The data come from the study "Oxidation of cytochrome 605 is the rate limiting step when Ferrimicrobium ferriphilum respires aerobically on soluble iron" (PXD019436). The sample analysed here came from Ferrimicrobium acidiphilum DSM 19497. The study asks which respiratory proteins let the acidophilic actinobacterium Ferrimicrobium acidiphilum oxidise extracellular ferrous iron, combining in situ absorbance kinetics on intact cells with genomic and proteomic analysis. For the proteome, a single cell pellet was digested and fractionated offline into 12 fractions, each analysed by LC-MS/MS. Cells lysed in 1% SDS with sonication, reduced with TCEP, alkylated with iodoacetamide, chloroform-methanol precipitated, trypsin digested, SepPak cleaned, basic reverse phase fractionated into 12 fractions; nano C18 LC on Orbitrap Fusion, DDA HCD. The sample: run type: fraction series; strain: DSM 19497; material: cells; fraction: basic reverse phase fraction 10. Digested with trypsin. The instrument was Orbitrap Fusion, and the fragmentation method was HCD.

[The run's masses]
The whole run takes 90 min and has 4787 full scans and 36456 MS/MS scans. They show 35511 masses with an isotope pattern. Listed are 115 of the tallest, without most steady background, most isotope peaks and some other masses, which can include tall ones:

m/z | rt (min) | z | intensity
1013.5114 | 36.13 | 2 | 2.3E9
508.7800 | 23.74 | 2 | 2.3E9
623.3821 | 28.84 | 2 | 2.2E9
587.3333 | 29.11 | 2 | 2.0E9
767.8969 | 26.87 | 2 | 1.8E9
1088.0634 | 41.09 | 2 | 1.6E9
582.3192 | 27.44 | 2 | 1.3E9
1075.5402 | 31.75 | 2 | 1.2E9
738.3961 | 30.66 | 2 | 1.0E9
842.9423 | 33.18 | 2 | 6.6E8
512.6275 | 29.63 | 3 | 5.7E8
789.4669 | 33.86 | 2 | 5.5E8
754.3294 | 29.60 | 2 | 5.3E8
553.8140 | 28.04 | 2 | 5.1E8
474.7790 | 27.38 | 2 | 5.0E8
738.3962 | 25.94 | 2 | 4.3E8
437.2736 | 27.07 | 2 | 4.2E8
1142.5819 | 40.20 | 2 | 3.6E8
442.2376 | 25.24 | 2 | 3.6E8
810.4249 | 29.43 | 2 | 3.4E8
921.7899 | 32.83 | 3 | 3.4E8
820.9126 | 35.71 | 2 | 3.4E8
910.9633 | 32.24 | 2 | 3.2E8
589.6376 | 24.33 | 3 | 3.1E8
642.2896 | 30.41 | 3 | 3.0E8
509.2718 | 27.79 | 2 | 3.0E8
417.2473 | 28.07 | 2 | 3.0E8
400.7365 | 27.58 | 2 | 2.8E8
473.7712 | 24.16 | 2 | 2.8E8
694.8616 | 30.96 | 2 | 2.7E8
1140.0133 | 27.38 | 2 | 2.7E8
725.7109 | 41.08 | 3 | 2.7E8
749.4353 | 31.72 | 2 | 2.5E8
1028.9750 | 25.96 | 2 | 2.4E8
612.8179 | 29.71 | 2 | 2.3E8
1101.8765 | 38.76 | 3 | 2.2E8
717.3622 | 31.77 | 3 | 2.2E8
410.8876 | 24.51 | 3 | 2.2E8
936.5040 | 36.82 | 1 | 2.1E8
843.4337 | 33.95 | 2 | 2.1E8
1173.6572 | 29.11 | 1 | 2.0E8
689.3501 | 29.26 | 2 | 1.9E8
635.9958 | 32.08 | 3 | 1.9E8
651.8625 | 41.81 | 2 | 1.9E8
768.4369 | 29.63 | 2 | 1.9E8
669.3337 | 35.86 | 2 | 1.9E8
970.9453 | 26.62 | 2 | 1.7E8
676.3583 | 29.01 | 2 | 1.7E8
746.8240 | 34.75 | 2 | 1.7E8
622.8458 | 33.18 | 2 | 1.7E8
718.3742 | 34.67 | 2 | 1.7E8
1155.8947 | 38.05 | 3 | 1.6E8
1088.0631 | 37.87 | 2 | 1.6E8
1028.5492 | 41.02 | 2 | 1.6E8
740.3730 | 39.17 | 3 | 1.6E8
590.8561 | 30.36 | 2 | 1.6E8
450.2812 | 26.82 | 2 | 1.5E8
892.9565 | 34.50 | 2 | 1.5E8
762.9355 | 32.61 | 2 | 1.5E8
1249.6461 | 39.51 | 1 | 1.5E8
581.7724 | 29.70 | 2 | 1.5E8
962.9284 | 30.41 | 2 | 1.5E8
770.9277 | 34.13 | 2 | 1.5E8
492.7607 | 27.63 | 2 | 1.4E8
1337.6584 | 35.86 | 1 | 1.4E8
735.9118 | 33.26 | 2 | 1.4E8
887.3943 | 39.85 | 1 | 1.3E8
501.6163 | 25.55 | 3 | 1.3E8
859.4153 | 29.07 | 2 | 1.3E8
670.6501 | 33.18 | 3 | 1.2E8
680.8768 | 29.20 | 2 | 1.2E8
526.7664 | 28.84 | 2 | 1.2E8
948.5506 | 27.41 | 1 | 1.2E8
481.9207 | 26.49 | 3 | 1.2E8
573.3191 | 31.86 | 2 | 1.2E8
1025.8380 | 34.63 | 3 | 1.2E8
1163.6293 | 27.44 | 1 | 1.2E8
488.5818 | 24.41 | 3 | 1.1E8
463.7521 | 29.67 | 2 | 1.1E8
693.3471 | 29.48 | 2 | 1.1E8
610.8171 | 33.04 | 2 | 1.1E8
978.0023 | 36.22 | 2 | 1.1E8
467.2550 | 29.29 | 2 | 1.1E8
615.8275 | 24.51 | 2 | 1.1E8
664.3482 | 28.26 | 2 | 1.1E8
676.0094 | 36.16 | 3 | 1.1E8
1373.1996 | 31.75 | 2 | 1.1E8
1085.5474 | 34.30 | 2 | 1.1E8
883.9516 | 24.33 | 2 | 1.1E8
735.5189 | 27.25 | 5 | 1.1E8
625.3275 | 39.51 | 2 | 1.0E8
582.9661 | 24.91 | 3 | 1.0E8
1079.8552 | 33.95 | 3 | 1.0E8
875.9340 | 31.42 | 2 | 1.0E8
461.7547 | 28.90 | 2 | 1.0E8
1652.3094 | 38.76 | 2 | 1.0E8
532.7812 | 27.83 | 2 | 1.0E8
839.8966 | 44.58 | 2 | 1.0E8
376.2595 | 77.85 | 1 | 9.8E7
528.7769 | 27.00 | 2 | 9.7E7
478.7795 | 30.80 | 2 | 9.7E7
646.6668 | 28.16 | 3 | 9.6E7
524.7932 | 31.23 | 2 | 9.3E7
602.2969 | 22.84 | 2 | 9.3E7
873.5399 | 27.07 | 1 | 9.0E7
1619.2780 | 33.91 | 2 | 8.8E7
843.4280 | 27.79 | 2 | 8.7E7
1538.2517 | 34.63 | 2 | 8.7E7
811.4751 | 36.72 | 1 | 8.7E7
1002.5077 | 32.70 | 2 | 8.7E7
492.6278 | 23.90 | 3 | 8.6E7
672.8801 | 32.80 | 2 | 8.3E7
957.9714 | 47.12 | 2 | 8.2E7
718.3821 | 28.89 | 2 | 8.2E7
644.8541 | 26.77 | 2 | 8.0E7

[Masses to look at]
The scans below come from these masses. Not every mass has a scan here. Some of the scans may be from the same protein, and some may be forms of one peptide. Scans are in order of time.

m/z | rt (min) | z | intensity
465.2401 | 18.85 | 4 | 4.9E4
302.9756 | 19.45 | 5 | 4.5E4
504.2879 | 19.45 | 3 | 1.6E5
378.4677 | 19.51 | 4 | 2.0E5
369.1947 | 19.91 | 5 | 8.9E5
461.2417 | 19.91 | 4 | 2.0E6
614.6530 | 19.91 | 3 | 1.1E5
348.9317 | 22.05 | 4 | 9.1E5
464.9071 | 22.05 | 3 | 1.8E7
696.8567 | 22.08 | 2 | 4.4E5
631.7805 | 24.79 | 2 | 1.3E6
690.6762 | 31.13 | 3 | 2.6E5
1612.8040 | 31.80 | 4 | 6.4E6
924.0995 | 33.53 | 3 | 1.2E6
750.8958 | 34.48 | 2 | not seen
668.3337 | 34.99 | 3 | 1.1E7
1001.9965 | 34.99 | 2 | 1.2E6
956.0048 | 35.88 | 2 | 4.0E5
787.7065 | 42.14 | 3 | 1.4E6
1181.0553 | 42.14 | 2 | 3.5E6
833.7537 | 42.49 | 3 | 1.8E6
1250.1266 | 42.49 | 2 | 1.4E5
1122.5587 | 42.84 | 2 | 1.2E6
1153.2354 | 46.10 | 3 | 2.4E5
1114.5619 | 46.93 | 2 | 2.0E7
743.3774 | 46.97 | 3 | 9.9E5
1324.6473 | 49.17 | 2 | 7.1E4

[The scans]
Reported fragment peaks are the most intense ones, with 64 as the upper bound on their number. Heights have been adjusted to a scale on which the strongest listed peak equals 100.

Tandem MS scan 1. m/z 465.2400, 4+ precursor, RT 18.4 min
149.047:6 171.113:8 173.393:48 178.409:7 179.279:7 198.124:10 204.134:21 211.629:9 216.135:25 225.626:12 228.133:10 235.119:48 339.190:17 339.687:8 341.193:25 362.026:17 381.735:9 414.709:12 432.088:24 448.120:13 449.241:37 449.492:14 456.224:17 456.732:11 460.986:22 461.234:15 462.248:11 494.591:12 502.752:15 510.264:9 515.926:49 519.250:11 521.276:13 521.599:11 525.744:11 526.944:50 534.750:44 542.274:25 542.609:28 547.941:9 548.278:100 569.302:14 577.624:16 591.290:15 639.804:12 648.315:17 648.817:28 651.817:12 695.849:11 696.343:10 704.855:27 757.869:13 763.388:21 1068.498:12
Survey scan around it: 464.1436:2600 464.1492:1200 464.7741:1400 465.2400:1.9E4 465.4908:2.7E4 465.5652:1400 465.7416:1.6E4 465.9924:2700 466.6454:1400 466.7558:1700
Sequences that fit:
* SKPHLNIGTM[+15.9949]GHIDHGK, probability 99%
Protein: Elongation factor Tu (tuf, A0A0D8FWX0)
Peaks accounted for:
149.047 6 ?
171.113 8 int. IG
173.393 48 ?
178.409 7 ?
179.279 7 ?
198.124 10 b2-H2O
204.134 21 y2
211.629 9 ?
216.135 25 b2
225.626 12 b4++
228.133 10 int. LN
235.119 48 int. PH
339.190 17 b6++
339.687 8 ?
341.193 25 y3
362.026 17 ?
381.735 9 ?
414.709 12 ?
432.088 24 ?
448.120 13 ?
449.241 37 precursor-CH4SO++++
449.492 14 precursor-CH4SO++++ isotope
456.224 17 y4
456.732 11 ?
460.986 22 precursor-NH3++++
461.234 15 precursor-NH3++++ isotope
462.248 11 int. PHLN
494.591 12 ?
502.752 15 y10-CH4SO++
510.264 9 ?
515.926 49 y14+++
519.250 11 ?
521.276 13 ?
521.599 11 ?
525.744 11 y10-H2O++
526.944 50 ?
534.750 44 y10++
542.274 25 ?
542.609 28 ?
547.941 9 ?
548.278 100 b10++
569.302 14 y5
577.624 16 ?
591.290 15 y11++
639.804 12 y12-NH3++
648.315 17 y12++
648.817 28 ?
651.817 12 ?
695.849 11 y13-H2O++
696.343 10 y13-NH3++
704.855 27 y13++
757.869 13 ?
763.388 21 y7
1068.498 12 y10

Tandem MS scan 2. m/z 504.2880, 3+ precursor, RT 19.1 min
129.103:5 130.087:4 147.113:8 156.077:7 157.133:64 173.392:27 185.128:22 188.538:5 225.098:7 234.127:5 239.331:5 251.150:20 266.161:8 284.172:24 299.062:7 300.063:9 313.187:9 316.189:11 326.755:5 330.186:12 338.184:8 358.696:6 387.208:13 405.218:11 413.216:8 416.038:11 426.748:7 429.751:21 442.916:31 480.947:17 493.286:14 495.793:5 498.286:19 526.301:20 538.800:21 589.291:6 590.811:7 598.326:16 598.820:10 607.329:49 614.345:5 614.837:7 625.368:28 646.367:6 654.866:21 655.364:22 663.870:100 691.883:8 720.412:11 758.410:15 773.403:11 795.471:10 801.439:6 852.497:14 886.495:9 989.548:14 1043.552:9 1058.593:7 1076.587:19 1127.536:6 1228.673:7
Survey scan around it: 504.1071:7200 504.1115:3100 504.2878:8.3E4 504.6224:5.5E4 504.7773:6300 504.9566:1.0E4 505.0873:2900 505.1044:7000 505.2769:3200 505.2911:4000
Sequences that fit:
* AIIHSHGGIVLEHK, probability 99%
Protein: Acetyl-coenzyme A synthetase (acsA3, A0A0D8FSF9)
Peaks accounted for:
129.103 5 y1-H2O
130.087 4 y1-NH3
147.113 8 y1
156.077 7 ?
157.133 64 a2
173.392 27 ?
185.128 22 b2
188.538 5 ?
225.098 7 int. HS
234.127 5 ?
239.331 5 ?
251.150 20 int. IH
266.161 8 y2-H2O
284.172 24 y2
299.062 7 ?
300.063 9 ?
313.187 9 y5++
316.189 11 ?
326.755 5 ?
330.186 12 b6++
338.184 8 int. IHS
358.696 6 b7++
387.208 13 b8++
405.218 11 y11+++
413.216 8 y3
416.038 11 ?
426.748 7 y8++
429.751 21 ?
442.916 31 y12+++
480.947 17 ?
493.286 14 b10++
495.793 5 ?
498.286 19 precursor-H2O+++
526.301 20 y4
538.800 21 y10++
589.291 6 ?
590.811 7 ?
598.326 16 y11-H2O++
598.820 10 y11-NH3++
607.329 49 y11++
614.345 5 b12++
614.837 7 ?
625.368 28 y5
646.367 6 ?
654.866 21 y12-H2O++
655.364 22 y12-NH3++
663.870 100 y12++
691.883 8 ?
720.412 11 y13++
758.410 15 ?
773.403 11 b8
795.471 10 y7
801.439 6 ?
852.497 14 y8
886.495 9 b9
989.548 14 y9
1043.552 9 ?
1058.593 7 y10-H2O
1076.587 19 y10
1127.536 6 ?
1228.673 7 ?

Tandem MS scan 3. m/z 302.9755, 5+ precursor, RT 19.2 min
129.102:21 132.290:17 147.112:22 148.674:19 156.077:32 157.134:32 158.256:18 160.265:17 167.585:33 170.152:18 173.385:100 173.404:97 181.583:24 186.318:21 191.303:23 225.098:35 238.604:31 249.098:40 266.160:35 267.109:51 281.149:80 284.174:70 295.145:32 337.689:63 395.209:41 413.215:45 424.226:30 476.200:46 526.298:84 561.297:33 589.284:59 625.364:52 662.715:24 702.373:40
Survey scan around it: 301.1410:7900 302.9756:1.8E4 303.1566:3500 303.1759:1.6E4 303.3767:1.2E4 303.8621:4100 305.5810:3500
The same neutral mass as scan 2, in a different charge state and at about the same time. Recurring here: that scan's y1, y2, y3, y4 and y5.
Sequences that fit:
* AIIHSHGGIVLEHK, probability 90%
Protein: Acetyl-coenzyme A synthetase (acsA3, A0A0D8FSF9)
Peaks accounted for:
129.102 21 y1-H2O
132.290 17 ?
147.112 22 y1
148.674 19 ?
156.077 32 ?
157.134 32 a2
158.256 18 ?
160.265 17 ?
167.585 33 ?
170.152 18 ?
173.385 100 ?
173.404 97 ?
181.583 24 ?
186.318 21 ?
191.303 23 ?
225.098 35 ?
238.604 31 ?
249.098 40 ?
266.160 35 y2-H2O
267.109 51 ?
281.149 80 ?
284.174 70 y2
295.145 32 ?
337.689 63 ?
395.209 41 y3-H2O
413.215 45 y3
424.226 30 ?
476.200 46 ?
526.298 84 y4
561.297 33 ?
589.284 59 ?
625.364 52 y5
662.715 24 ?
702.373 40 ?

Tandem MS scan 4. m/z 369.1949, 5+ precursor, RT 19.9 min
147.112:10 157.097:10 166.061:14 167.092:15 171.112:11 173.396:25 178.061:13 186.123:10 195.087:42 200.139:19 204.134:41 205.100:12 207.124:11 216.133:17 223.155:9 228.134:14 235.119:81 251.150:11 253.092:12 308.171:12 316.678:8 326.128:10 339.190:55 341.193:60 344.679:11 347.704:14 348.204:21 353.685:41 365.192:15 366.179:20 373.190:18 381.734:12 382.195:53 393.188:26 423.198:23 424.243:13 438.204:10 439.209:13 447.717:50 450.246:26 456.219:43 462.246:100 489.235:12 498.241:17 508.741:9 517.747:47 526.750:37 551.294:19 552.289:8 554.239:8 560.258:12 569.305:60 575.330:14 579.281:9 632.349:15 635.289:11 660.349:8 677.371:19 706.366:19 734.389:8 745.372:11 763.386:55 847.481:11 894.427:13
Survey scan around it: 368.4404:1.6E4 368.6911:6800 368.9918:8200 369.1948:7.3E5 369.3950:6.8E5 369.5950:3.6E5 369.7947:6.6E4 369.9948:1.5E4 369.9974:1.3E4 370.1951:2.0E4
Compared with scan 1, this peptide measures about 15.99 Da lighter. Recurring here: that scan's b2, b6++, y2, y3, y4, y5 and y7. Shifted by that mass, divided by the ion's charge: scan 1's y10++ to 526.750.
Sequences that fit:
* SKPHLNIGTMGHIDHGK, probability 99%
Protein: Elongation factor Tu (tuf, A0A0D8FWX0)
Peaks accounted for:
147.112 10 y1
157.097 10 b3++
166.061 14 ?
167.092 15 int. GH-CO
171.112 11 int. IG
173.396 25 ?
178.061 13 ?
186.123 10 y2-H2O
195.087 42 int. GH
200.139 19 int. LN-CO
204.134 41 y2
205.100 12 ?
207.124 11 int. PH-CO
216.133 17 b2
223.155 9 int. HL-CO
228.134 14 int. LN
235.119 81 int. PH
251.150 11 int. HL
253.092 12 int. DH
308.171 12 int. GHI
316.678 8 ?
326.128 10 int. MGH
339.190 55 b6++
341.193 60 y3
344.679 11 y6-H2O++
347.704 14 ?
348.204 21 int. PHL
353.685 41 y6++
365.192 15 int. HLN
366.179 20 int. HID
373.190 18 y7-H2O++
381.734 12 ?
382.195 53 y7++
393.188 26 ?
423.198 23 int. GHID
424.243 13 b8++
438.204 10 y4-H2O
439.209 13 int. MGHI
447.717 50 y8++
450.246 26 b4
456.219 43 y4
462.246 100 int. PHLN
489.235 12 y9-H2O++
498.241 17 y9++
508.741 9 ?
517.747 47 y10-H2O++
526.750 37 y10++
551.294 19 y5-H2O
552.289 8 ?
554.239 8 ?
560.258 12 ?
569.305 60 y5
575.330 14 int. PHLNI
579.281 9 ?
632.349 15 int. PHLNIG
635.289 11 ?
660.349 8 b6-NH3
677.371 19 b6
706.366 19 y6
734.389 8 ?
745.372 11 y7-H2O
763.386 55 y7
847.481 11 b8
894.427 13 y8

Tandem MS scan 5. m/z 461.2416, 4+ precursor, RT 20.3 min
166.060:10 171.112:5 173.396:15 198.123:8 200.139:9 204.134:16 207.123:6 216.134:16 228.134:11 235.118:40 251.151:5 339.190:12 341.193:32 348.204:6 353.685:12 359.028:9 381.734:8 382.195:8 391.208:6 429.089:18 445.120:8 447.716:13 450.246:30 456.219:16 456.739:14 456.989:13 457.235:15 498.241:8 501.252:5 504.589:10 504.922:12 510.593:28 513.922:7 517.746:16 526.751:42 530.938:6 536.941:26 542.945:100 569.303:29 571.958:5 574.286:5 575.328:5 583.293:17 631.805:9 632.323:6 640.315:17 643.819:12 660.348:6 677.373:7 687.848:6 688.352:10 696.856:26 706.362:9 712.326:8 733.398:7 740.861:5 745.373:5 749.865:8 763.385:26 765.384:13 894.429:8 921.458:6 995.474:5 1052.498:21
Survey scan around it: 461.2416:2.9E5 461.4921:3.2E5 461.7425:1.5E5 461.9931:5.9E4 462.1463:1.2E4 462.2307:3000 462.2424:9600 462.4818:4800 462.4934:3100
The same neutral mass as scan 4, in a different charge state and at about the same time. Shared peaks include that scan's y6, y6++, y7, y7++, y8, y8++, y9++ and y10++.
Sequences that fit:
* SKPHLNIGTMGHIDHGK, probability 99%
Protein: Elongation factor Tu (tuf, A0A0D8FWX0)
Peaks accounted for:
166.060 10 ?
171.112 5 int. IG
173.396 15 ?
198.123 8 b2-H2O
200.139 9 int. LN-CO
204.134 16 y2
207.123 6 int. PH-CO
216.134 16 b2
228.134 11 int. LN
235.118 40 int. PH
251.151 5 int. HL
339.190 12 b6++
341.193 32 y3
348.204 6 int. PHL
353.685 12 y6++
359.028 9 ?
381.734 8 ?
382.195 8 y7++
391.208 6 ?
429.089 18 ?
445.120 8 ?
447.716 13 y8++
450.246 30 b4
456.219 16 y4
456.739 14 precursor-H2O++++
456.989 13 precursor-NH3++++
457.235 15 precursor-NH3++++ isotope
498.241 8 y9++
501.252 5 b14+++
504.589 10 ?
504.922 12 ?
510.593 28 y14+++
513.922 7 ?
517.746 16 y10-H2O++
526.751 42 y10++
530.938 6 ?
536.941 26 ?
542.945 100 y15+++
569.303 29 y5
571.958 5 ?
574.286 5 y11-H2O++
575.328 5 int. PHLNI
583.293 17 y11++
631.805 9 y12-NH3++
632.323 6 ?
640.315 17 y12++
643.819 12 ?
660.348 6 b6-NH3
677.373 7 b6
687.848 6 y13-H2O++
688.352 10 y6-H2O
696.856 26 y13++
706.362 9 y6
712.326 8 ?
733.398 7 ?
740.861 5 ?
745.373 5 y7-H2O
749.865 8 ?
763.385 26 y7
765.384 13 y14++
894.429 8 y8
921.458 6 ?
995.474 5 y9
1052.498 21 y10

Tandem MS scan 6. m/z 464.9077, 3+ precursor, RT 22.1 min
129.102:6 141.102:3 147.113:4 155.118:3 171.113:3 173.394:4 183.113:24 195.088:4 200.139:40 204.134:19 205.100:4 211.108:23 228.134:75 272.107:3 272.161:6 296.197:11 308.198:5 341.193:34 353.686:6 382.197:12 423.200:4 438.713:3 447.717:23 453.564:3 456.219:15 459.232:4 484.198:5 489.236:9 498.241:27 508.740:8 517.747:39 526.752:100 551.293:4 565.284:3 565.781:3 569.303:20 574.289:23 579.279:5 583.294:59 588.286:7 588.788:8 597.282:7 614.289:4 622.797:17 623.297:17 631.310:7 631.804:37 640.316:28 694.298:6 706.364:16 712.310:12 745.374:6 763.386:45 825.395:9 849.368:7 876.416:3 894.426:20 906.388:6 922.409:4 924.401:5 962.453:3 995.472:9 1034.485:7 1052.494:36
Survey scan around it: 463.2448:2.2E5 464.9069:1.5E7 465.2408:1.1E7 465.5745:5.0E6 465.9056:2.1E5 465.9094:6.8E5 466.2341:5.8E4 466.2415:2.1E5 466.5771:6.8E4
Relative to scan 5, the neutral mass is about 449.24 Da lighter. Recurring here: that scan's y8, y8++, y9, y9++, y10, y10++, y11++ and y12++. Shifted by that mass: that scan's b6 to 228.134 (b2 here).
Sequences that fit:
* LNIGTMGHIDHGK, probability 99%
Protein: Elongation factor Tu (tuf, A0A0D8FWX0)
Peaks accounted for:
129.102 6 y1-H2O
141.102 3 ?
147.113 4 y1
155.118 3 ?
171.113 3 int. IG
173.394 4 ?
183.113 24 ?
195.088 4 int. GH
200.139 40 a2
204.134 19 y2
205.100 4 ?
211.108 23 b2-NH3
228.134 75 b2
272.107 3 ?
272.161 6 int. IGT
296.197 11 ?
308.198 5 ?
341.193 34 y3
353.686 6 y6++
382.197 12 y7++
423.200 4 int. GHID
438.713 3 y8-H2O++
447.717 23 y8++
453.564 3 ?
456.219 15 y4
459.232 4 precursor-NH3+++
484.198 5 ?
489.236 9 y9-H2O++
498.241 27 y9++
508.740 8 ?
517.747 39 y10-H2O++
526.752 100 y10++
551.293 4 y5-H2O
565.284 3 ?
565.781 3 ?
569.303 20 y5
574.289 23 y11-H2O++
579.279 5 ?
583.294 59 y11++
588.286 7 ?
588.788 8 ?
597.282 7 ?
614.289 4 ?
622.797 17 ?
623.297 17 ?
631.310 7 y12-H2O++
631.804 37 y12-NH3++
640.316 28 y12++
694.298 6 ?
706.364 16 y6
712.310 12 ?
745.374 6 y7-H2O
763.386 45 y7
825.395 9 ?
849.368 7 ?
876.416 3 y8-H2O
894.426 20 y8
906.388 6 ?
922.409 4 ?
924.401 5 ?
962.453 3 ?
995.472 9 y9
1034.485 7 y10-H2O
1052.494 36 y10

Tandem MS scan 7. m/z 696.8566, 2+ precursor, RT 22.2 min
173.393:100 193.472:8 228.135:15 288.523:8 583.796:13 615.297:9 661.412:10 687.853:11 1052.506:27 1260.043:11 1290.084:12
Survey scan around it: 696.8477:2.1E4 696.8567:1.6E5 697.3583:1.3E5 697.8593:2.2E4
Sequences that fit:
* LNIGTMGHIDHGK, probability 60%
Protein: Elongation factor Tu (tuf, A0A0D8FWX0), if the peptide is right
Peaks accounted for:
173.393 100 ?
193.472 8 ?
228.135 15 b2
288.523 8 ?
583.796 13 ?
615.297 9 b12-NH3++
661.412 10 ?
687.853 11 precursor-H2O++
1052.506 27 b10
1260.043 11 ?
1290.084 12 ?

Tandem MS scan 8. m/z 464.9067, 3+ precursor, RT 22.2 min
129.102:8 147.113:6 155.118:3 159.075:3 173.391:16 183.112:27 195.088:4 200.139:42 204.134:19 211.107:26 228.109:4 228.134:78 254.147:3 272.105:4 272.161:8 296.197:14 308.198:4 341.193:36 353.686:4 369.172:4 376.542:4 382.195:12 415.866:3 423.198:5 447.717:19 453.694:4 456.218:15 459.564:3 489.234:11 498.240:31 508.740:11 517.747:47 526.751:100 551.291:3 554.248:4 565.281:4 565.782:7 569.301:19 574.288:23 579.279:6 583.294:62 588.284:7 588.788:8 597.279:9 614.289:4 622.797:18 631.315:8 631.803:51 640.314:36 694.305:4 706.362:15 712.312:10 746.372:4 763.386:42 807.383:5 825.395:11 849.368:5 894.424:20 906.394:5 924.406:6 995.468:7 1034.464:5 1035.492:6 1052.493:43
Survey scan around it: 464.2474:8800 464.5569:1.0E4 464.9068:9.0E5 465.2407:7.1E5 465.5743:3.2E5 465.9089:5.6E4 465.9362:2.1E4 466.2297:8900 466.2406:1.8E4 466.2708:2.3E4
The same precursor as scan 6 and at about the same time. Shared peaks include scan 6's y8, y8++, y9, y9++, y10, y10++, y11++ and y12++.
Sequences that fit:
* LNIGTMGHIDHGK, probability 99%
Protein: Elongation factor Tu (tuf, A0A0D8FWX0)
Peaks accounted for:
129.102 8 y1-H2O
147.113 6 y1
155.118 3 ?
159.075 3 int. GT
173.391 16 ?
183.112 27 ?
195.088 4 int. GH
200.139 42 a2
204.134 19 y2
211.107 26 b2-NH3
228.109 4 ?
228.134 78 b2
254.147 3 int. IGT-H2O
272.105 4 ?
272.161 8 int. IGT
296.197 14 ?
308.198 4 ?
341.193 36 y3
353.686 4 y6++
369.172 4 ?
376.542 4 ?
382.195 12 y7++
415.866 3 ?
423.198 5 int. GHID
447.717 19 y8++
453.694 4 ?
456.218 15 y4
459.564 3 ?
489.234 11 y9-H2O++
498.240 31 y9++
508.740 11 ?
517.747 47 y10-H2O++
526.751 100 y10++
551.291 3 y5-H2O
554.248 4 ?
565.281 4 ?
565.782 7 ?
569.301 19 y5
574.288 23 y11-H2O++
579.279 6 ?
583.294 62 y11++
588.284 7 ?
588.788 8 ?
597.279 9 ?
614.289 4 ?
622.797 18 ?
631.315 8 ?
631.803 51 y12-NH3++
640.314 36 y12++
694.305 4 ?
706.362 15 y6
712.312 10 ?
746.372 4 ?
763.386 42 y7
807.383 5 b8-NH3
825.395 11 ?
849.368 5 ?
894.424 20 y8
906.394 5 ?
924.406 6 ?
995.468 7 y9
1034.464 5 ?
1035.492 6 b10-NH3
1052.493 43 y10

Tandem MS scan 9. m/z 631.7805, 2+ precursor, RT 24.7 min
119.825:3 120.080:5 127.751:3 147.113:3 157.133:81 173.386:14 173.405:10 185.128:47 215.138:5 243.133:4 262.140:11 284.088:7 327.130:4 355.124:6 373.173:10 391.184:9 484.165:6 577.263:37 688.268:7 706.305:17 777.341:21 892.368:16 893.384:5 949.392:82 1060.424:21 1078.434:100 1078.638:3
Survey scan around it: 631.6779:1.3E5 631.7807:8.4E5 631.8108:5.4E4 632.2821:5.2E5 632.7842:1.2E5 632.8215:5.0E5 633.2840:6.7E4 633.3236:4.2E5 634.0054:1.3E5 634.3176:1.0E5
Sequences that fit:
* ALEGDAEWEN[+0.9840]K, probability 99%
Protein: Elongation factor Tu (tuf, A0A0D8FWX0)
Peaks accounted for:
119.825 3 ?
120.080 5 ?
127.751 3 ?
147.113 3 y1
157.133 81 a2
173.386 14 ?
173.405 10 ?
185.128 47 b2
215.138 5 int. LE-CO
243.133 4 int. LE
262.140 11 y2
284.088 7 ?
327.130 4 ?
355.124 6 ?
373.173 10 y3-H2O
391.184 9 y3
484.165 6 ?
577.263 37 y4
688.268 7 ?
706.305 17 y5
777.341 21 y6
892.368 16 y7
893.384 5 ?
949.392 82 y8
1060.424 21 y9-H2O
1078.434 100 y9
1078.638 3 ?

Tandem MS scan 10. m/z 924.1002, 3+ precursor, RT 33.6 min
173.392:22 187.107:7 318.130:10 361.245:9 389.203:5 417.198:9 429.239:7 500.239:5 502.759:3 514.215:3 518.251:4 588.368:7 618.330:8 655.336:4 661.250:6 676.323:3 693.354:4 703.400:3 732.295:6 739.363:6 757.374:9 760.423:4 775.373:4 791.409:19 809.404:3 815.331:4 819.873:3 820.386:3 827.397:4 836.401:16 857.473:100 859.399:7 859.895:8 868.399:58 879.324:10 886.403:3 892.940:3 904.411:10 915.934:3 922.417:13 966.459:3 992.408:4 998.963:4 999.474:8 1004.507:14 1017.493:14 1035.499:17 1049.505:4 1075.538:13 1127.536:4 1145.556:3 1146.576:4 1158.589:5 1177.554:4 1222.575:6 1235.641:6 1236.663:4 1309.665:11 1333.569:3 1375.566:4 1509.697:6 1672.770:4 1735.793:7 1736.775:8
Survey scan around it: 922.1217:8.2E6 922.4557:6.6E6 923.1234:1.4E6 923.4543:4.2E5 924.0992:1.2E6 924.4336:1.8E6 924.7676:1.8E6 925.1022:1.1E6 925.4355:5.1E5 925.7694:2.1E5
Sequences that fit:
* TTDVTGSIM[+15.9949]LPEGTEM[+31.9898]AMPGDNITIK, probability 45%
* TTDVTGSIM[+15.9949]LPEGTEMAM[+31.9898]PGDNITIK, probability 40%
Protein: Elongation factor Tu (tuf, A0A0D8FWX0)
Peaks accounted for (best match):
173.392 22 ?
187.107 7 ?
318.130 10 b3
361.245 9 y3
389.203 5 a4
417.198 9 b4
429.239 7 y8++
500.239 5 b5-H2O
502.759 3 ?
514.215 3 int. PEGTE
518.251 4 b5
588.368 7 y5
618.330 8 ?
655.336 4 ?
661.250 6 ?
676.323 3 y12++
693.354 4 ?
703.400 3 y6
732.295 6 ?
739.363 6 ?
757.374 9 b8-H2O
760.423 4 y7
775.373 4 b8
791.409 19 ?
809.404 3 ?
815.331 4 ?
819.873 3 y15++
820.386 3 ?
827.397 4 ?
836.401 16 ?
857.473 100 y8
859.399 7 y16-H2O++
859.895 8 y16-NH3++
868.399 58 y16++
879.324 10 ?
886.403 3 ?
892.940 3 ?
904.411 10 b9-H2O
915.934 3 y17-H2O++
922.417 13 b9
966.459 3 ?
992.408 4 ?
998.963 4 ?
999.474 8 ?
1004.507 14 ?
1017.493 14 b10-H2O
1035.499 17 b10
1049.505 4 ?
1075.538 13 ?
1127.536 4 ?
1145.556 3 y22-CH4SO++
1146.576 4 ?
1158.589 5 ?
1177.554 4 y22++
1222.575 6 y11
1235.641 6 ?
1236.663 4 ?
1309.665 11 ?
1333.569 3 ?
1375.566 4 ?
1509.697 6 y14
1672.770 4 ?
1735.793 7 y16
1736.775 8 ?

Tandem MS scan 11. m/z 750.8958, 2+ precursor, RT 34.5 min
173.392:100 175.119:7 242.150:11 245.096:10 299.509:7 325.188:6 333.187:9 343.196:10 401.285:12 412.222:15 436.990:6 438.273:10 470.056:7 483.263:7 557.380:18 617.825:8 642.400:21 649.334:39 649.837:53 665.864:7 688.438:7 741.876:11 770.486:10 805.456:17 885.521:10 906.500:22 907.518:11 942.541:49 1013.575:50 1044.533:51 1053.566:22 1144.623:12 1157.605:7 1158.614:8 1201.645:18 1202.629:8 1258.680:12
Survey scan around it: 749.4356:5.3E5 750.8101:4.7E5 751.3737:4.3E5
Sequences that fit:
* LGEGMAGDNVGVLLR, probability 99%
Protein: Elongation factor Tu (tuf, A0A0D8FWX0)
Peaks accounted for:
173.392 100 ?
175.119 7 y1
242.150 11 ?
245.096 10 ?
299.509 7 ?
325.188 6 ?
333.187 9 ?
343.196 10 ?
401.285 12 y3
412.222 15 ?
436.990 6 ?
438.273 10 ?
470.056 7 ?
483.263 7 ?
557.380 18 y5
617.825 8 ?
642.400 21 ?
649.334 39 ?
649.837 53 ?
665.864 7 ?
688.438 7 ?
741.876 11 ?
770.486 10 y7
805.456 17 ?
885.521 10 y8
906.500 22 ?
907.518 11 ?
942.541 49 y9
1013.575 50 y10
1044.533 51 ?
1053.566 22 ?
1144.623 12 y11
1157.605 7 ?
1158.614 8 ?
1201.645 18 y12
1202.629 8 ?
1258.680 12 ?

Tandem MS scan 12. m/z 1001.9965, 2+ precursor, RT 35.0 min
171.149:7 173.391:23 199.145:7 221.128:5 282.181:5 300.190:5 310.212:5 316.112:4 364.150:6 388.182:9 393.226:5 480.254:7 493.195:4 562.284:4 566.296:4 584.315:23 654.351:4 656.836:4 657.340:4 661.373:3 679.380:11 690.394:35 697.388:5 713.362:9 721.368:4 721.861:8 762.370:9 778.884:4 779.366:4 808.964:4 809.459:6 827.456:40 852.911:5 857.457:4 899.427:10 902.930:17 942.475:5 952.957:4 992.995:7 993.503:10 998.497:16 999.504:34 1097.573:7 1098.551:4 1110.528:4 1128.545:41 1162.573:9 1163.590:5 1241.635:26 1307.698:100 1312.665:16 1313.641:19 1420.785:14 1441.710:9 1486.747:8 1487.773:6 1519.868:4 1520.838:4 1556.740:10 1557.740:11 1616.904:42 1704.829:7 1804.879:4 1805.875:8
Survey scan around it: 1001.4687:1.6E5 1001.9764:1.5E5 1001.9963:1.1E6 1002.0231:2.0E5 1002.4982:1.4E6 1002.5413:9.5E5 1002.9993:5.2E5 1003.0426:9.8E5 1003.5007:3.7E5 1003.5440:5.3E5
Sequences that fit:
* VVTFDEAIEGDHPLSFAR, probability 99%
Protein: Acetyl-coenzyme A synthetase (acsA3, A0A0D8FSF9)
Peaks accounted for:
171.149 7 a2
173.391 23 ?
199.145 7 b2
221.128 5 ?
282.181 5 b3-H2O
300.190 5 b3
310.212 5 ?
316.112 4 int. DEA
364.150 6 int. TFD
388.182 9 ?
393.226 5 y3
480.254 7 y4
493.195 4 int. TFDE
562.284 4 b5
566.296 4 ?
584.315 23 ?
654.351 4 ?
656.836 4 y12++
657.340 4 y12++ isotope
661.373 3 ?
679.380 11 ?
690.394 35 y6
697.388 5 ?
713.362 9 ?
721.368 4 y13++
721.861 8 ?
762.370 9 b7
778.884 4 ?
779.366 4 ?
808.964 4 ?
809.459 6 ?
827.456 40 y7
852.911 5 ?
857.457 4 ?
899.427 10 ?
902.930 17 y16++
942.475 5 y8
952.957 4 ?
992.995 7 precursor-H2O++
993.503 10 precursor-H2O++ isotope
998.497 16 ?
999.504 34 y9
1097.573 7 ?
1098.551 4 ?
1110.528 4 y10-H2O
1128.545 41 y10
1162.573 9 ?
1163.590 5 ?
1241.635 26 y11
1307.698 100 ?
1312.665 16 y12
1313.641 19 ?
1420.785 14 ?
1441.710 9 y13
1486.747 8 ?
1487.773 6 ?
1519.868 4 ?
1520.838 4 ?
1556.740 10 y14
1557.740 11 y14 isotope
1616.904 42 ?
1704.829 7 ?
1804.879 4 ?
1805.875 8 ?
Probable co-eluting peptide: ATNTPVLPLVVADEPPSQR [z=2] - b4 388.182, y5 584.315, b7 697.388, y6 713.362, y8 899.427, y9 998.497, y12 1307.698, y13 1420.785, y15 1616.904

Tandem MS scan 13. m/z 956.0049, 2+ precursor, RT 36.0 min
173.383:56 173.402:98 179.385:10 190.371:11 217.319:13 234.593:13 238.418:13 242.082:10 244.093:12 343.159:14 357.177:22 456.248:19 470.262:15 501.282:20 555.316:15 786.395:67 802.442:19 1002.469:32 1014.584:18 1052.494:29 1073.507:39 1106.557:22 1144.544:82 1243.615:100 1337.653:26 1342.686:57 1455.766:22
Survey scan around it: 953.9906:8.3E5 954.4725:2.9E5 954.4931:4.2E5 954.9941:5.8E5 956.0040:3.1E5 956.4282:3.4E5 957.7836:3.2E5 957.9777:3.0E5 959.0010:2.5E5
Sequences that fit:
* VDGAILVVAATDGPMPQTR, probability 99%
Protein: Elongation factor Tu (tuf, A0A0D8FWX0)
Peaks accounted for:
173.383 56 ?
173.402 98 ?
179.385 10 ?
190.371 11 ?
217.319 13 ?
234.593 13 ?
238.418 13 ?
242.082 10 ?
244.093 12 int. DGA
343.159 14 b4
357.177 22 int. DGAI
456.248 19 b5
470.262 15 ?
501.282 20 y4
555.316 15 ?
786.395 67 y7
802.442 19 ?
1002.469 32 y9
1014.584 18 ?
1052.494 29 ?
1073.507 39 y10
1106.557 22 ?
1144.544 82 y11
1243.615 100 y12
1337.653 26 ?
1342.686 57 y13
1455.766 22 y14

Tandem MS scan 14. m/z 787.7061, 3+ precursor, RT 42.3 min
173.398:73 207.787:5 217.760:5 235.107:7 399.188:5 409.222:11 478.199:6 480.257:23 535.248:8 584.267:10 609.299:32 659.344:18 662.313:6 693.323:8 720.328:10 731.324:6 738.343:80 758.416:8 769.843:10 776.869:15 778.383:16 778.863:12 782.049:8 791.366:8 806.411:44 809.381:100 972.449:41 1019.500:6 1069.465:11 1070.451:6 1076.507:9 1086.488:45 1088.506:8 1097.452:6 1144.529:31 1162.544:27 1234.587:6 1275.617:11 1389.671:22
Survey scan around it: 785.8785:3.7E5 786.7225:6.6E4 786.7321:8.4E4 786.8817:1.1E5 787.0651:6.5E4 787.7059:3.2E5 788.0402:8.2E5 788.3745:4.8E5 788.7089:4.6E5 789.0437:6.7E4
Sequences that fit:
* LPDSVFFPDGSLNYAEEAYAR, probability 99%
Protein: Acetyl-coenzyme A synthetase (acsA3, A0A0D8FSF9)
Peaks accounted for:
173.398 73 ?
207.787 5 ?
217.760 5 ?
235.107 7 int. YA
399.188 5 int. PDSV
409.222 11 y3
478.199 6 ?
480.257 23 y4
535.248 8 ?
584.267 10 int. PDGSLN
609.299 32 y5
659.344 18 b6
662.313 6 ?
693.323 8 int. PDSVFF
720.328 10 y6-H2O
731.324 6 ?
738.343 80 y6
758.416 8 ?
769.843 10 y14-NH3++
776.869 15 ?
778.383 16 ?
778.863 12 ?
782.049 8 ?
791.366 8 y7-H2O
806.411 44 b7
809.381 100 y7
972.449 41 y8
1019.500 6 ?
1069.465 11 y9-NH3
1070.451 6 ?
1076.507 9 ?
1086.488 45 y9
1088.506 8 ?
1097.452 6 ?
1144.529 31 b11-H2O
1162.544 27 b11
1234.587 6 ?
1275.617 11 b12
1389.671 22 b13

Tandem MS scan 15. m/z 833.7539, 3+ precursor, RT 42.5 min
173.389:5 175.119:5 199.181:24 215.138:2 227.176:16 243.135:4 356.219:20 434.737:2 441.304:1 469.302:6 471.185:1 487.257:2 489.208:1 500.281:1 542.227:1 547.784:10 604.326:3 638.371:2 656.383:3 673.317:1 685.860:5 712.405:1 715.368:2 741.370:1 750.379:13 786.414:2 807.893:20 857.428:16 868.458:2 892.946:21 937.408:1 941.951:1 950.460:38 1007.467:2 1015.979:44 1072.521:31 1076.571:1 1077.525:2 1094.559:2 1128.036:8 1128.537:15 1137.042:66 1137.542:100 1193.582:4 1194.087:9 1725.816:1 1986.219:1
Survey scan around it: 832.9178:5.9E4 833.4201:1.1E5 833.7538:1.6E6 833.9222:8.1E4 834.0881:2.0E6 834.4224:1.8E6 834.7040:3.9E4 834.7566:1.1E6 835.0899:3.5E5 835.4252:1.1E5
Sequences that fit:
* IIELMDAVDEYIPEPDRPLDR, probability 99%
Protein: Elongation factor Tu (tuf, A0A0D8FWX0)
Peaks accounted for:
173.389 5 ?
175.119 5 y1
199.181 24 a2
215.138 2 int. IE-CO
227.176 16 b2
243.135 4 int. IE
356.219 20 b3
434.737 2 y7++
441.304 1 ?
469.302 6 b4
471.185 1 ?
487.257 2 int. IELM
489.208 1 ?
500.281 1 y4
542.227 1 ?
547.784 10 y9++
604.326 3 y10++
638.371 2 y5-H2O
656.383 3 y5
673.317 1 ?
685.860 5 y11++
712.405 1 ?
715.368 2 b6
741.370 1 y12-H2O++
750.379 13 y12++
786.414 2 b7
807.893 20 y13++
857.428 16 y14++
868.458 2 y7
892.946 21 y15++
937.408 1 ?
941.951 1 y16-NH3++
950.460 38 y16++
1007.467 2 y17-NH3++
1015.979 44 y17++
1072.521 31 y18++
1076.571 1 ?
1077.525 2 y9-NH3
1094.559 2 y9
1128.036 8 y19-H2O++
1128.537 15 y19-NH3++
1137.042 66 y19++
1137.542 100 y19++ isotope
1193.582 4 y20++
1194.087 9 y20++ isotope
1725.816 1 ?
1986.219 1 ?

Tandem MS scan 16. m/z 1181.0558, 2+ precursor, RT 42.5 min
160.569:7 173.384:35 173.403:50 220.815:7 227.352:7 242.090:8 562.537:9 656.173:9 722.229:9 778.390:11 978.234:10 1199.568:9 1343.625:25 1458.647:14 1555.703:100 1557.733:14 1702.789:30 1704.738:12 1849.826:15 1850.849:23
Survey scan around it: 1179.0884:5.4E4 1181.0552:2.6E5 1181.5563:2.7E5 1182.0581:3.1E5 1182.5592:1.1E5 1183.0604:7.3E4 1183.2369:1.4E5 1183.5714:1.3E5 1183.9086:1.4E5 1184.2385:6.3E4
Sequences that fit:
* LPDSVFFPDGSLNYAEEAYAR, probability 90%
Protein: Acetyl-coenzyme A synthetase (acsA3, A0A0D8FSF9)
Peaks accounted for:
160.569 7 ?
173.384 35 ?
173.403 50 ?
220.815 7 ?
227.352 7 ?
242.090 8 ?
562.537 9 ?
656.173 9 ?
722.229 9 ?
778.390 11 ?
978.234 10 ?
1199.568 9 y10
1343.625 25 y12
1458.647 14 y13
1555.703 100 y14
1557.733 14 ?
1702.789 30 y15
1704.738 12 ?
1849.826 15 y16
1850.849 23 ?

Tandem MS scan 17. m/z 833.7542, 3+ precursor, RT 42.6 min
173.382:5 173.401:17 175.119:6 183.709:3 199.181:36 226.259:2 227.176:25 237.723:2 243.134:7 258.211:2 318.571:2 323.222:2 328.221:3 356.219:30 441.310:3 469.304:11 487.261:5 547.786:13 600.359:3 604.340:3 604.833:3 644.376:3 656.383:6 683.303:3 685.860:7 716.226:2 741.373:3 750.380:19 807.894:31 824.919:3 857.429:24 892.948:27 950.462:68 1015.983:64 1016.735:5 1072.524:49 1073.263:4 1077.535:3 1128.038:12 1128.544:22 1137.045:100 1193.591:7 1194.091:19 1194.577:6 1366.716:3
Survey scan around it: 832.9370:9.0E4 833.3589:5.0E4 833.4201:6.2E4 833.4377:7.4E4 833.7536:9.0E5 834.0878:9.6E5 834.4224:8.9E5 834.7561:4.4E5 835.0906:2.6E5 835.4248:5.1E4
Same precursor as scan 15 and at about the same time. The peaks in common include that scan's y13++, y14++, y15++, y16++, y17++, y18++, y19++ and y20++.
Sequences that fit:
* IIELMDAVDEYIPEPDRPLDR, probability 99%
Protein: Elongation factor Tu (tuf, A0A0D8FWX0)
Peaks accounted for:
173.382 5 ?
173.401 17 ?
175.119 6 y1
183.709 3 ?
199.181 36 a2
226.259 2 ?
227.176 25 b2
237.723 2 ?
243.134 7 int. IE
258.211 2 ?
318.571 2 ?
323.222 2 ?
328.221 3 a3
356.219 30 b3
441.310 3 a4
469.304 11 b4
487.261 5 int. IELM
547.786 13 y9++
600.359 3 ?
604.340 3 ?
604.833 3 ?
644.376 3 ?
656.383 6 y5
683.303 3 ?
685.860 7 y11++
716.226 2 ?
741.373 3 y12-H2O++
750.380 19 y12++
807.894 31 y13++
824.919 3 ?
857.429 24 y14++
892.948 27 y15++
950.462 68 y16++
1015.983 64 y17++
1016.735 5 ?
1072.524 49 y18++
1073.263 4 ?
1077.535 3 y9-NH3
1128.038 12 y19-H2O++
1128.544 22 y19-H2O++ isotope
1137.045 100 y19++
1193.591 7 y20++
1194.091 19 y20++ isotope
1194.577 6 ?
1366.716 3 ?

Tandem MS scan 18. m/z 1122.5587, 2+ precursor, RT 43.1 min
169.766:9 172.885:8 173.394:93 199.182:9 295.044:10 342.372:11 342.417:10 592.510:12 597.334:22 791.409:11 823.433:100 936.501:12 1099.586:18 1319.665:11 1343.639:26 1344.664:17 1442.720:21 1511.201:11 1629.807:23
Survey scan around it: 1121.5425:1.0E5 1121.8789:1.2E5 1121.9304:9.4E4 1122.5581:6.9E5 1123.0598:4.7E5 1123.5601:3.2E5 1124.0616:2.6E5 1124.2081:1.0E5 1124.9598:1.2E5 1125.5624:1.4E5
Sequences that fit:
* IIELM[+15.9949]DAVDEYIPEPDRPL, probability 90%
Protein: Elongation factor Tu (tuf, A0A0D8FWX0)
Peaks accounted for:
169.766 9 ?
172.885 8 ?
173.394 93 ?
199.182 9 a2
295.044 10 ?
342.372 11 ?
342.417 10 ?
592.510 12 ?
597.334 22 y5
791.409 11 ?
823.433 100 y7
936.501 12 y8
1099.586 18 y9
1319.665 11 ?
1343.639 26 y11
1344.664 17 ?
1442.720 21 y12
1511.201 11 ?
1629.807 23 ?

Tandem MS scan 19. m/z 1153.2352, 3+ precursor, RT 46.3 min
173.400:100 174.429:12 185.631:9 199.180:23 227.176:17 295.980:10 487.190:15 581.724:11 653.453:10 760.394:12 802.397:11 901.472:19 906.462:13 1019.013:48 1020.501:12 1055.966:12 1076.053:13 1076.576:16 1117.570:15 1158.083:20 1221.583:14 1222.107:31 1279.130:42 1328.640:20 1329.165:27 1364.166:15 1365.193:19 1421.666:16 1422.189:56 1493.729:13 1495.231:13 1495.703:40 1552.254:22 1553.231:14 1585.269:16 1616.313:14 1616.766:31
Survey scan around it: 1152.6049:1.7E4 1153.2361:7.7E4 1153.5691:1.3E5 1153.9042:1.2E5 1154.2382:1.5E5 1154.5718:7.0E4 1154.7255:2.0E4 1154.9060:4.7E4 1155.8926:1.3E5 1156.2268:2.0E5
Sequences that fit:
* IIELM[+15.9949]DAVDEYIPEPDRPLDRPFLMPIED, probability 90%
Protein: Elongation factor Tu (tuf, A0A0D8FWX0)
Peaks accounted for:
173.400 100 ?
174.429 12 ?
185.631 9 ?
199.180 23 a2
227.176 17 b2
295.980 10 ?
487.190 15 ?
581.724 11 ?
653.453 10 ?
760.394 12 ?
802.397 11 b7
901.472 19 b8
906.462 13 ?
1019.013 48 y17++
1020.501 12 ?
1055.966 12 ?
1076.053 13 ?
1076.576 16 ?
1117.570 15 y9
1158.083 20 ?
1221.583 14 y20++
1222.107 31 ?
1279.130 42 y21++
1328.640 20 y22++
1329.165 27 ?
1364.166 15 y23++
1365.193 19 ?
1421.666 16 b12
1422.189 56 ?
1493.729 13 ?
1495.231 13 ?
1495.703 40 ?
1552.254 22 ?
1553.231 14 ?
1585.269 16 ?
1616.313 14 ?
1616.766 31 ?

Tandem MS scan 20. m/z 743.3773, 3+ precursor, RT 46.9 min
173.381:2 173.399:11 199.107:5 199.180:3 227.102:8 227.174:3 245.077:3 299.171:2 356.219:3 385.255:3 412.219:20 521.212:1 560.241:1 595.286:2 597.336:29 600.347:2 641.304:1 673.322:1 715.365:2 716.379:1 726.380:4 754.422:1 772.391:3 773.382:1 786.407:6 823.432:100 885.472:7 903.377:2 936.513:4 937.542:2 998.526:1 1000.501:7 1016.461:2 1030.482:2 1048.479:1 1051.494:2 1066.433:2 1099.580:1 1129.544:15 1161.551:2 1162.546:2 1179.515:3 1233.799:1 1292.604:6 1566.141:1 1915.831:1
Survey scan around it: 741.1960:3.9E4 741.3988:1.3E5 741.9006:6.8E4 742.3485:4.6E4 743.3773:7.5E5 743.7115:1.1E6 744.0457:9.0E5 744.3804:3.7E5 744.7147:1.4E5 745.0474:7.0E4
Compared with scan 18, the neutral mass is about 15.99 Da lighter. The peaks in common include that scan's y5, y7, y8 and y9.
Sequences that fit:
* IIELMDAVDEYIPEPDRPL, probability 99%
Protein: Elongation factor Tu (tuf, A0A0D8FWX0)
Peaks accounted for:
173.381 2 ?
173.399 11 ?
199.107 5 int. PE-CO
199.180 3 a2
227.102 8 int. PE
227.174 3 b2
245.077 3 int. DE
299.171 2 y5++
356.219 3 b3
385.255 3 y3
412.219 20 y7++
521.212 1 ?
560.241 1 ?
595.286 2 int. PEPDR
597.336 29 y5
600.347 2 b5
641.304 1 ?
673.322 1 ?
715.365 2 b6
716.379 1 ?
726.380 4 y6
754.422 1 ?
772.391 3 ?
773.382 1 ?
786.407 6 b7
823.432 100 y7
885.472 7 b8
903.377 2 ?
936.513 4 y8
937.542 2 ?
998.526 1 ?
1000.501 7 b9
1016.461 2 ?
1030.482 2 ?
1048.479 1 ?
1051.494 2 ?
1066.433 2 ?
1099.580 1 y9
1129.544 15 b10
1161.551 2 ?
1162.546 2 ?
1179.515 3 ?
1233.799 1 ?
1292.604 6 b11
1566.141 1 ?
1915.831 1 ?

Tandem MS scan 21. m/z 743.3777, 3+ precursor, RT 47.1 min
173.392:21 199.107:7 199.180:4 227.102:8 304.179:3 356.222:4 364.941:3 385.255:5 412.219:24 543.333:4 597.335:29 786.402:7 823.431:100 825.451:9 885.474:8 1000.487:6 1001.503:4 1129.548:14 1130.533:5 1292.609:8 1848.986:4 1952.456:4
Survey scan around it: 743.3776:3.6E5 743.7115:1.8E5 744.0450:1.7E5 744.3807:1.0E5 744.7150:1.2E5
Same precursor as scan 20 and at about the same time. Recurring here: scan 20's b7, b8, b10, b11, y3, y5, y7 and y7++.
Sequences that fit:
* IIELMDAVDEYIPEPDRPL, probability 99%
Protein: Elongation factor Tu (tuf, A0A0D8FWX0)
Peaks accounted for:
173.392 21 ?
199.107 7 int. PE-CO
199.180 4 a2
227.102 8 int. PE
304.179 3 ?
356.222 4 b3
364.941 3 ?
385.255 5 y3
412.219 24 y7++
543.333 4 ?
597.335 29 y5
786.402 7 b7
823.431 100 y7
825.451 9 ?
885.474 8 b8
1000.487 6 ?
1001.503 4 ?
1129.548 14 b10
1130.533 5 ?
1292.609 8 b11
1848.986 4 ?
1952.456 4 ?

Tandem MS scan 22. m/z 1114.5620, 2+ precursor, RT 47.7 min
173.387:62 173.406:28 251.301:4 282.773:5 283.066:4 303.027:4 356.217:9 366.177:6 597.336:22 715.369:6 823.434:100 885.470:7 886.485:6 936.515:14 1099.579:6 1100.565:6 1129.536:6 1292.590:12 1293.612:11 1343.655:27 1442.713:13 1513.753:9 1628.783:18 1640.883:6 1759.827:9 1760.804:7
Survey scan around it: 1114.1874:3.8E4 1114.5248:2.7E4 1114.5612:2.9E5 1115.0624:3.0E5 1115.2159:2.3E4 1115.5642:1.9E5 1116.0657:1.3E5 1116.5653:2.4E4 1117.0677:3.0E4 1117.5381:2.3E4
Same neutral mass as scan 20, in a different charge state. Recurring here: that scan's b3, b6, b8, b10, y5, y7, y8 and y9.
Sequences that fit:
* IIELMDAVDEYIPEPDRPL, probability 99%
Protein: Elongation factor Tu (tuf, A0A0D8FWX0)
Peaks accounted for:
173.387 62 ?
173.406 28 ?
251.301 4 ?
282.773 5 ?
283.066 4 ?
303.027 4 ?
356.217 9 b3
366.177 6 ?
597.336 22 y5
715.369 6 b6
823.434 100 y7
885.470 7 b8
886.485 6 ?
936.515 14 y8
1099.579 6 y9
1100.565 6 ?
1129.536 6 b10
1292.590 12 ?
1293.612 11 ?
1343.655 27 y11
1442.713 13 y12
1513.753 9 y13
1628.783 18 y14
1640.883 6 ?
1759.827 9 y15
1760.804 7 ?

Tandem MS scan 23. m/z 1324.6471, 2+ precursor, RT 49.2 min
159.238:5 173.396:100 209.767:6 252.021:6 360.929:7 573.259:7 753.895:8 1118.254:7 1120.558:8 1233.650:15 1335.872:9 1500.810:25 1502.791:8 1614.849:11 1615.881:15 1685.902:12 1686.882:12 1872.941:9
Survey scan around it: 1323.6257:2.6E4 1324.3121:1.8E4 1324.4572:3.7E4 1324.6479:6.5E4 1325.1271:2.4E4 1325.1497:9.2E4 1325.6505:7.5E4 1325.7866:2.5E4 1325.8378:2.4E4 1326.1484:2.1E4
Sequences that fit:
* M[+15.9949]ADVASADSVANPAVLAEFEALVEGR, probability 60%
Protein: Acetyl-coenzyme A synthetase (acsA3, A0A0D8FSF9), if the peptide is right
Peaks accounted for:
159.238 5 ?
173.396 100 ?
209.767 6 ?
252.021 6 ?
360.929 7 ?
573.259 7 ?
753.895 8 ?
1118.254 7 ?
1120.558 8 y10
1233.650 15 y11
1335.872 9 ?
1500.810 25 y14
1502.791 8 ?
1614.849 11 y15
1615.881 15 ?
1685.902 12 y16
1686.882 12 ?
1872.941 9 ?

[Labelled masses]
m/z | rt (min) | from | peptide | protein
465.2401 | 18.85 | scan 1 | SKPHLNIGTM[+15.9949]GHIDHGK | tuf
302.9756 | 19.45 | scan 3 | AIIHSHGGIVLEHK | acsA3
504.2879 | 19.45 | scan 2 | AIIHSHGGIVLEHK | acsA3
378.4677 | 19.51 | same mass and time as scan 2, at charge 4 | AIIHSHGGIVLEHK | acsA3
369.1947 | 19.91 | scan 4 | SKPHLNIGTMGHIDHGK | tuf
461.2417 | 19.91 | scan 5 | SKPHLNIGTMGHIDHGK | tuf
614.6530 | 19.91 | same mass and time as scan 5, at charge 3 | SKPHLNIGTMGHIDHGK | tuf
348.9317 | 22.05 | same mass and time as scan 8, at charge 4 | LNIGTMGHIDHGK | tuf
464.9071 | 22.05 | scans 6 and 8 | LNIGTMGHIDHGK | tuf
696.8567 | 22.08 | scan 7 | LNIGTMGHIDHGK (uncertain) | tuf, if the peptide is right
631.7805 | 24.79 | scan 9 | ALEGDAEWEN[+0.9840]K | tuf
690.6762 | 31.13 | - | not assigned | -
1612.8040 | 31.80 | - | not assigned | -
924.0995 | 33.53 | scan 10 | TTDVTGSIM[+15.9949]LPEGTEM[+31.9898]AMPGDNITIK (site uncertain) | tuf
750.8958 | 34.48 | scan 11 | LGEGMAGDNVGVLLR | tuf
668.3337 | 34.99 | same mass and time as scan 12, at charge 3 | VVTFDEAIEGDHPLSFAR | acsA3
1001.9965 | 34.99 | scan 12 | VVTFDEAIEGDHPLSFAR | acsA3
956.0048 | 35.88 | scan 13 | VDGAILVVAATDGPMPQTR | tuf
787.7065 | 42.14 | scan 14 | LPDSVFFPDGSLNYAEEAYAR | acsA3
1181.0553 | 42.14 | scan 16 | LPDSVFFPDGSLNYAEEAYAR | acsA3
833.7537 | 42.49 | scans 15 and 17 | IIELMDAVDEYIPEPDRPLDR | tuf
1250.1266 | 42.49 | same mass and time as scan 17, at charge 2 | IIELMDAVDEYIPEPDRPLDR | tuf
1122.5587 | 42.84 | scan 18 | IIELM[+15.9949]DAVDEYIPEPDRPL | tuf
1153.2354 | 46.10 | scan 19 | IIELM[+15.9949]DAVDEYIPEPDRPLDRPFLMPIED | tuf
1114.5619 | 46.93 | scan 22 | IIELMDAVDEYIPEPDRPL | tuf
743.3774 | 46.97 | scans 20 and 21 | IIELMDAVDEYIPEPDRPL | tuf
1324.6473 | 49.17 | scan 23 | M[+15.9949]ADVASADSVANPAVLAEFEALVEGR (uncertain) | acsA3, if the peptide is right

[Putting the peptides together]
- Scans 1, 4, 5, 6, 8, 9, 10, 11, 13, 15, 17, 18, 19, 20, 21 and 22: 9 peptides of Elongation factor Tu (tuf, A0A0D8FWX0). These scans cover residues 9-25, 100-118, 179-218, 267-281 and 336-361 of its 395 residues. Scan 7 may belong here too.
- Scans 2, 3, 12, 14 and 16: 3 peptides of Acetyl-coenzyme A synthetase (acsA3, A0A0D8FSF9). These scans cover residues 75-95, 237-254 and 275-288 of its 648 residues. Scan 23 may belong here too.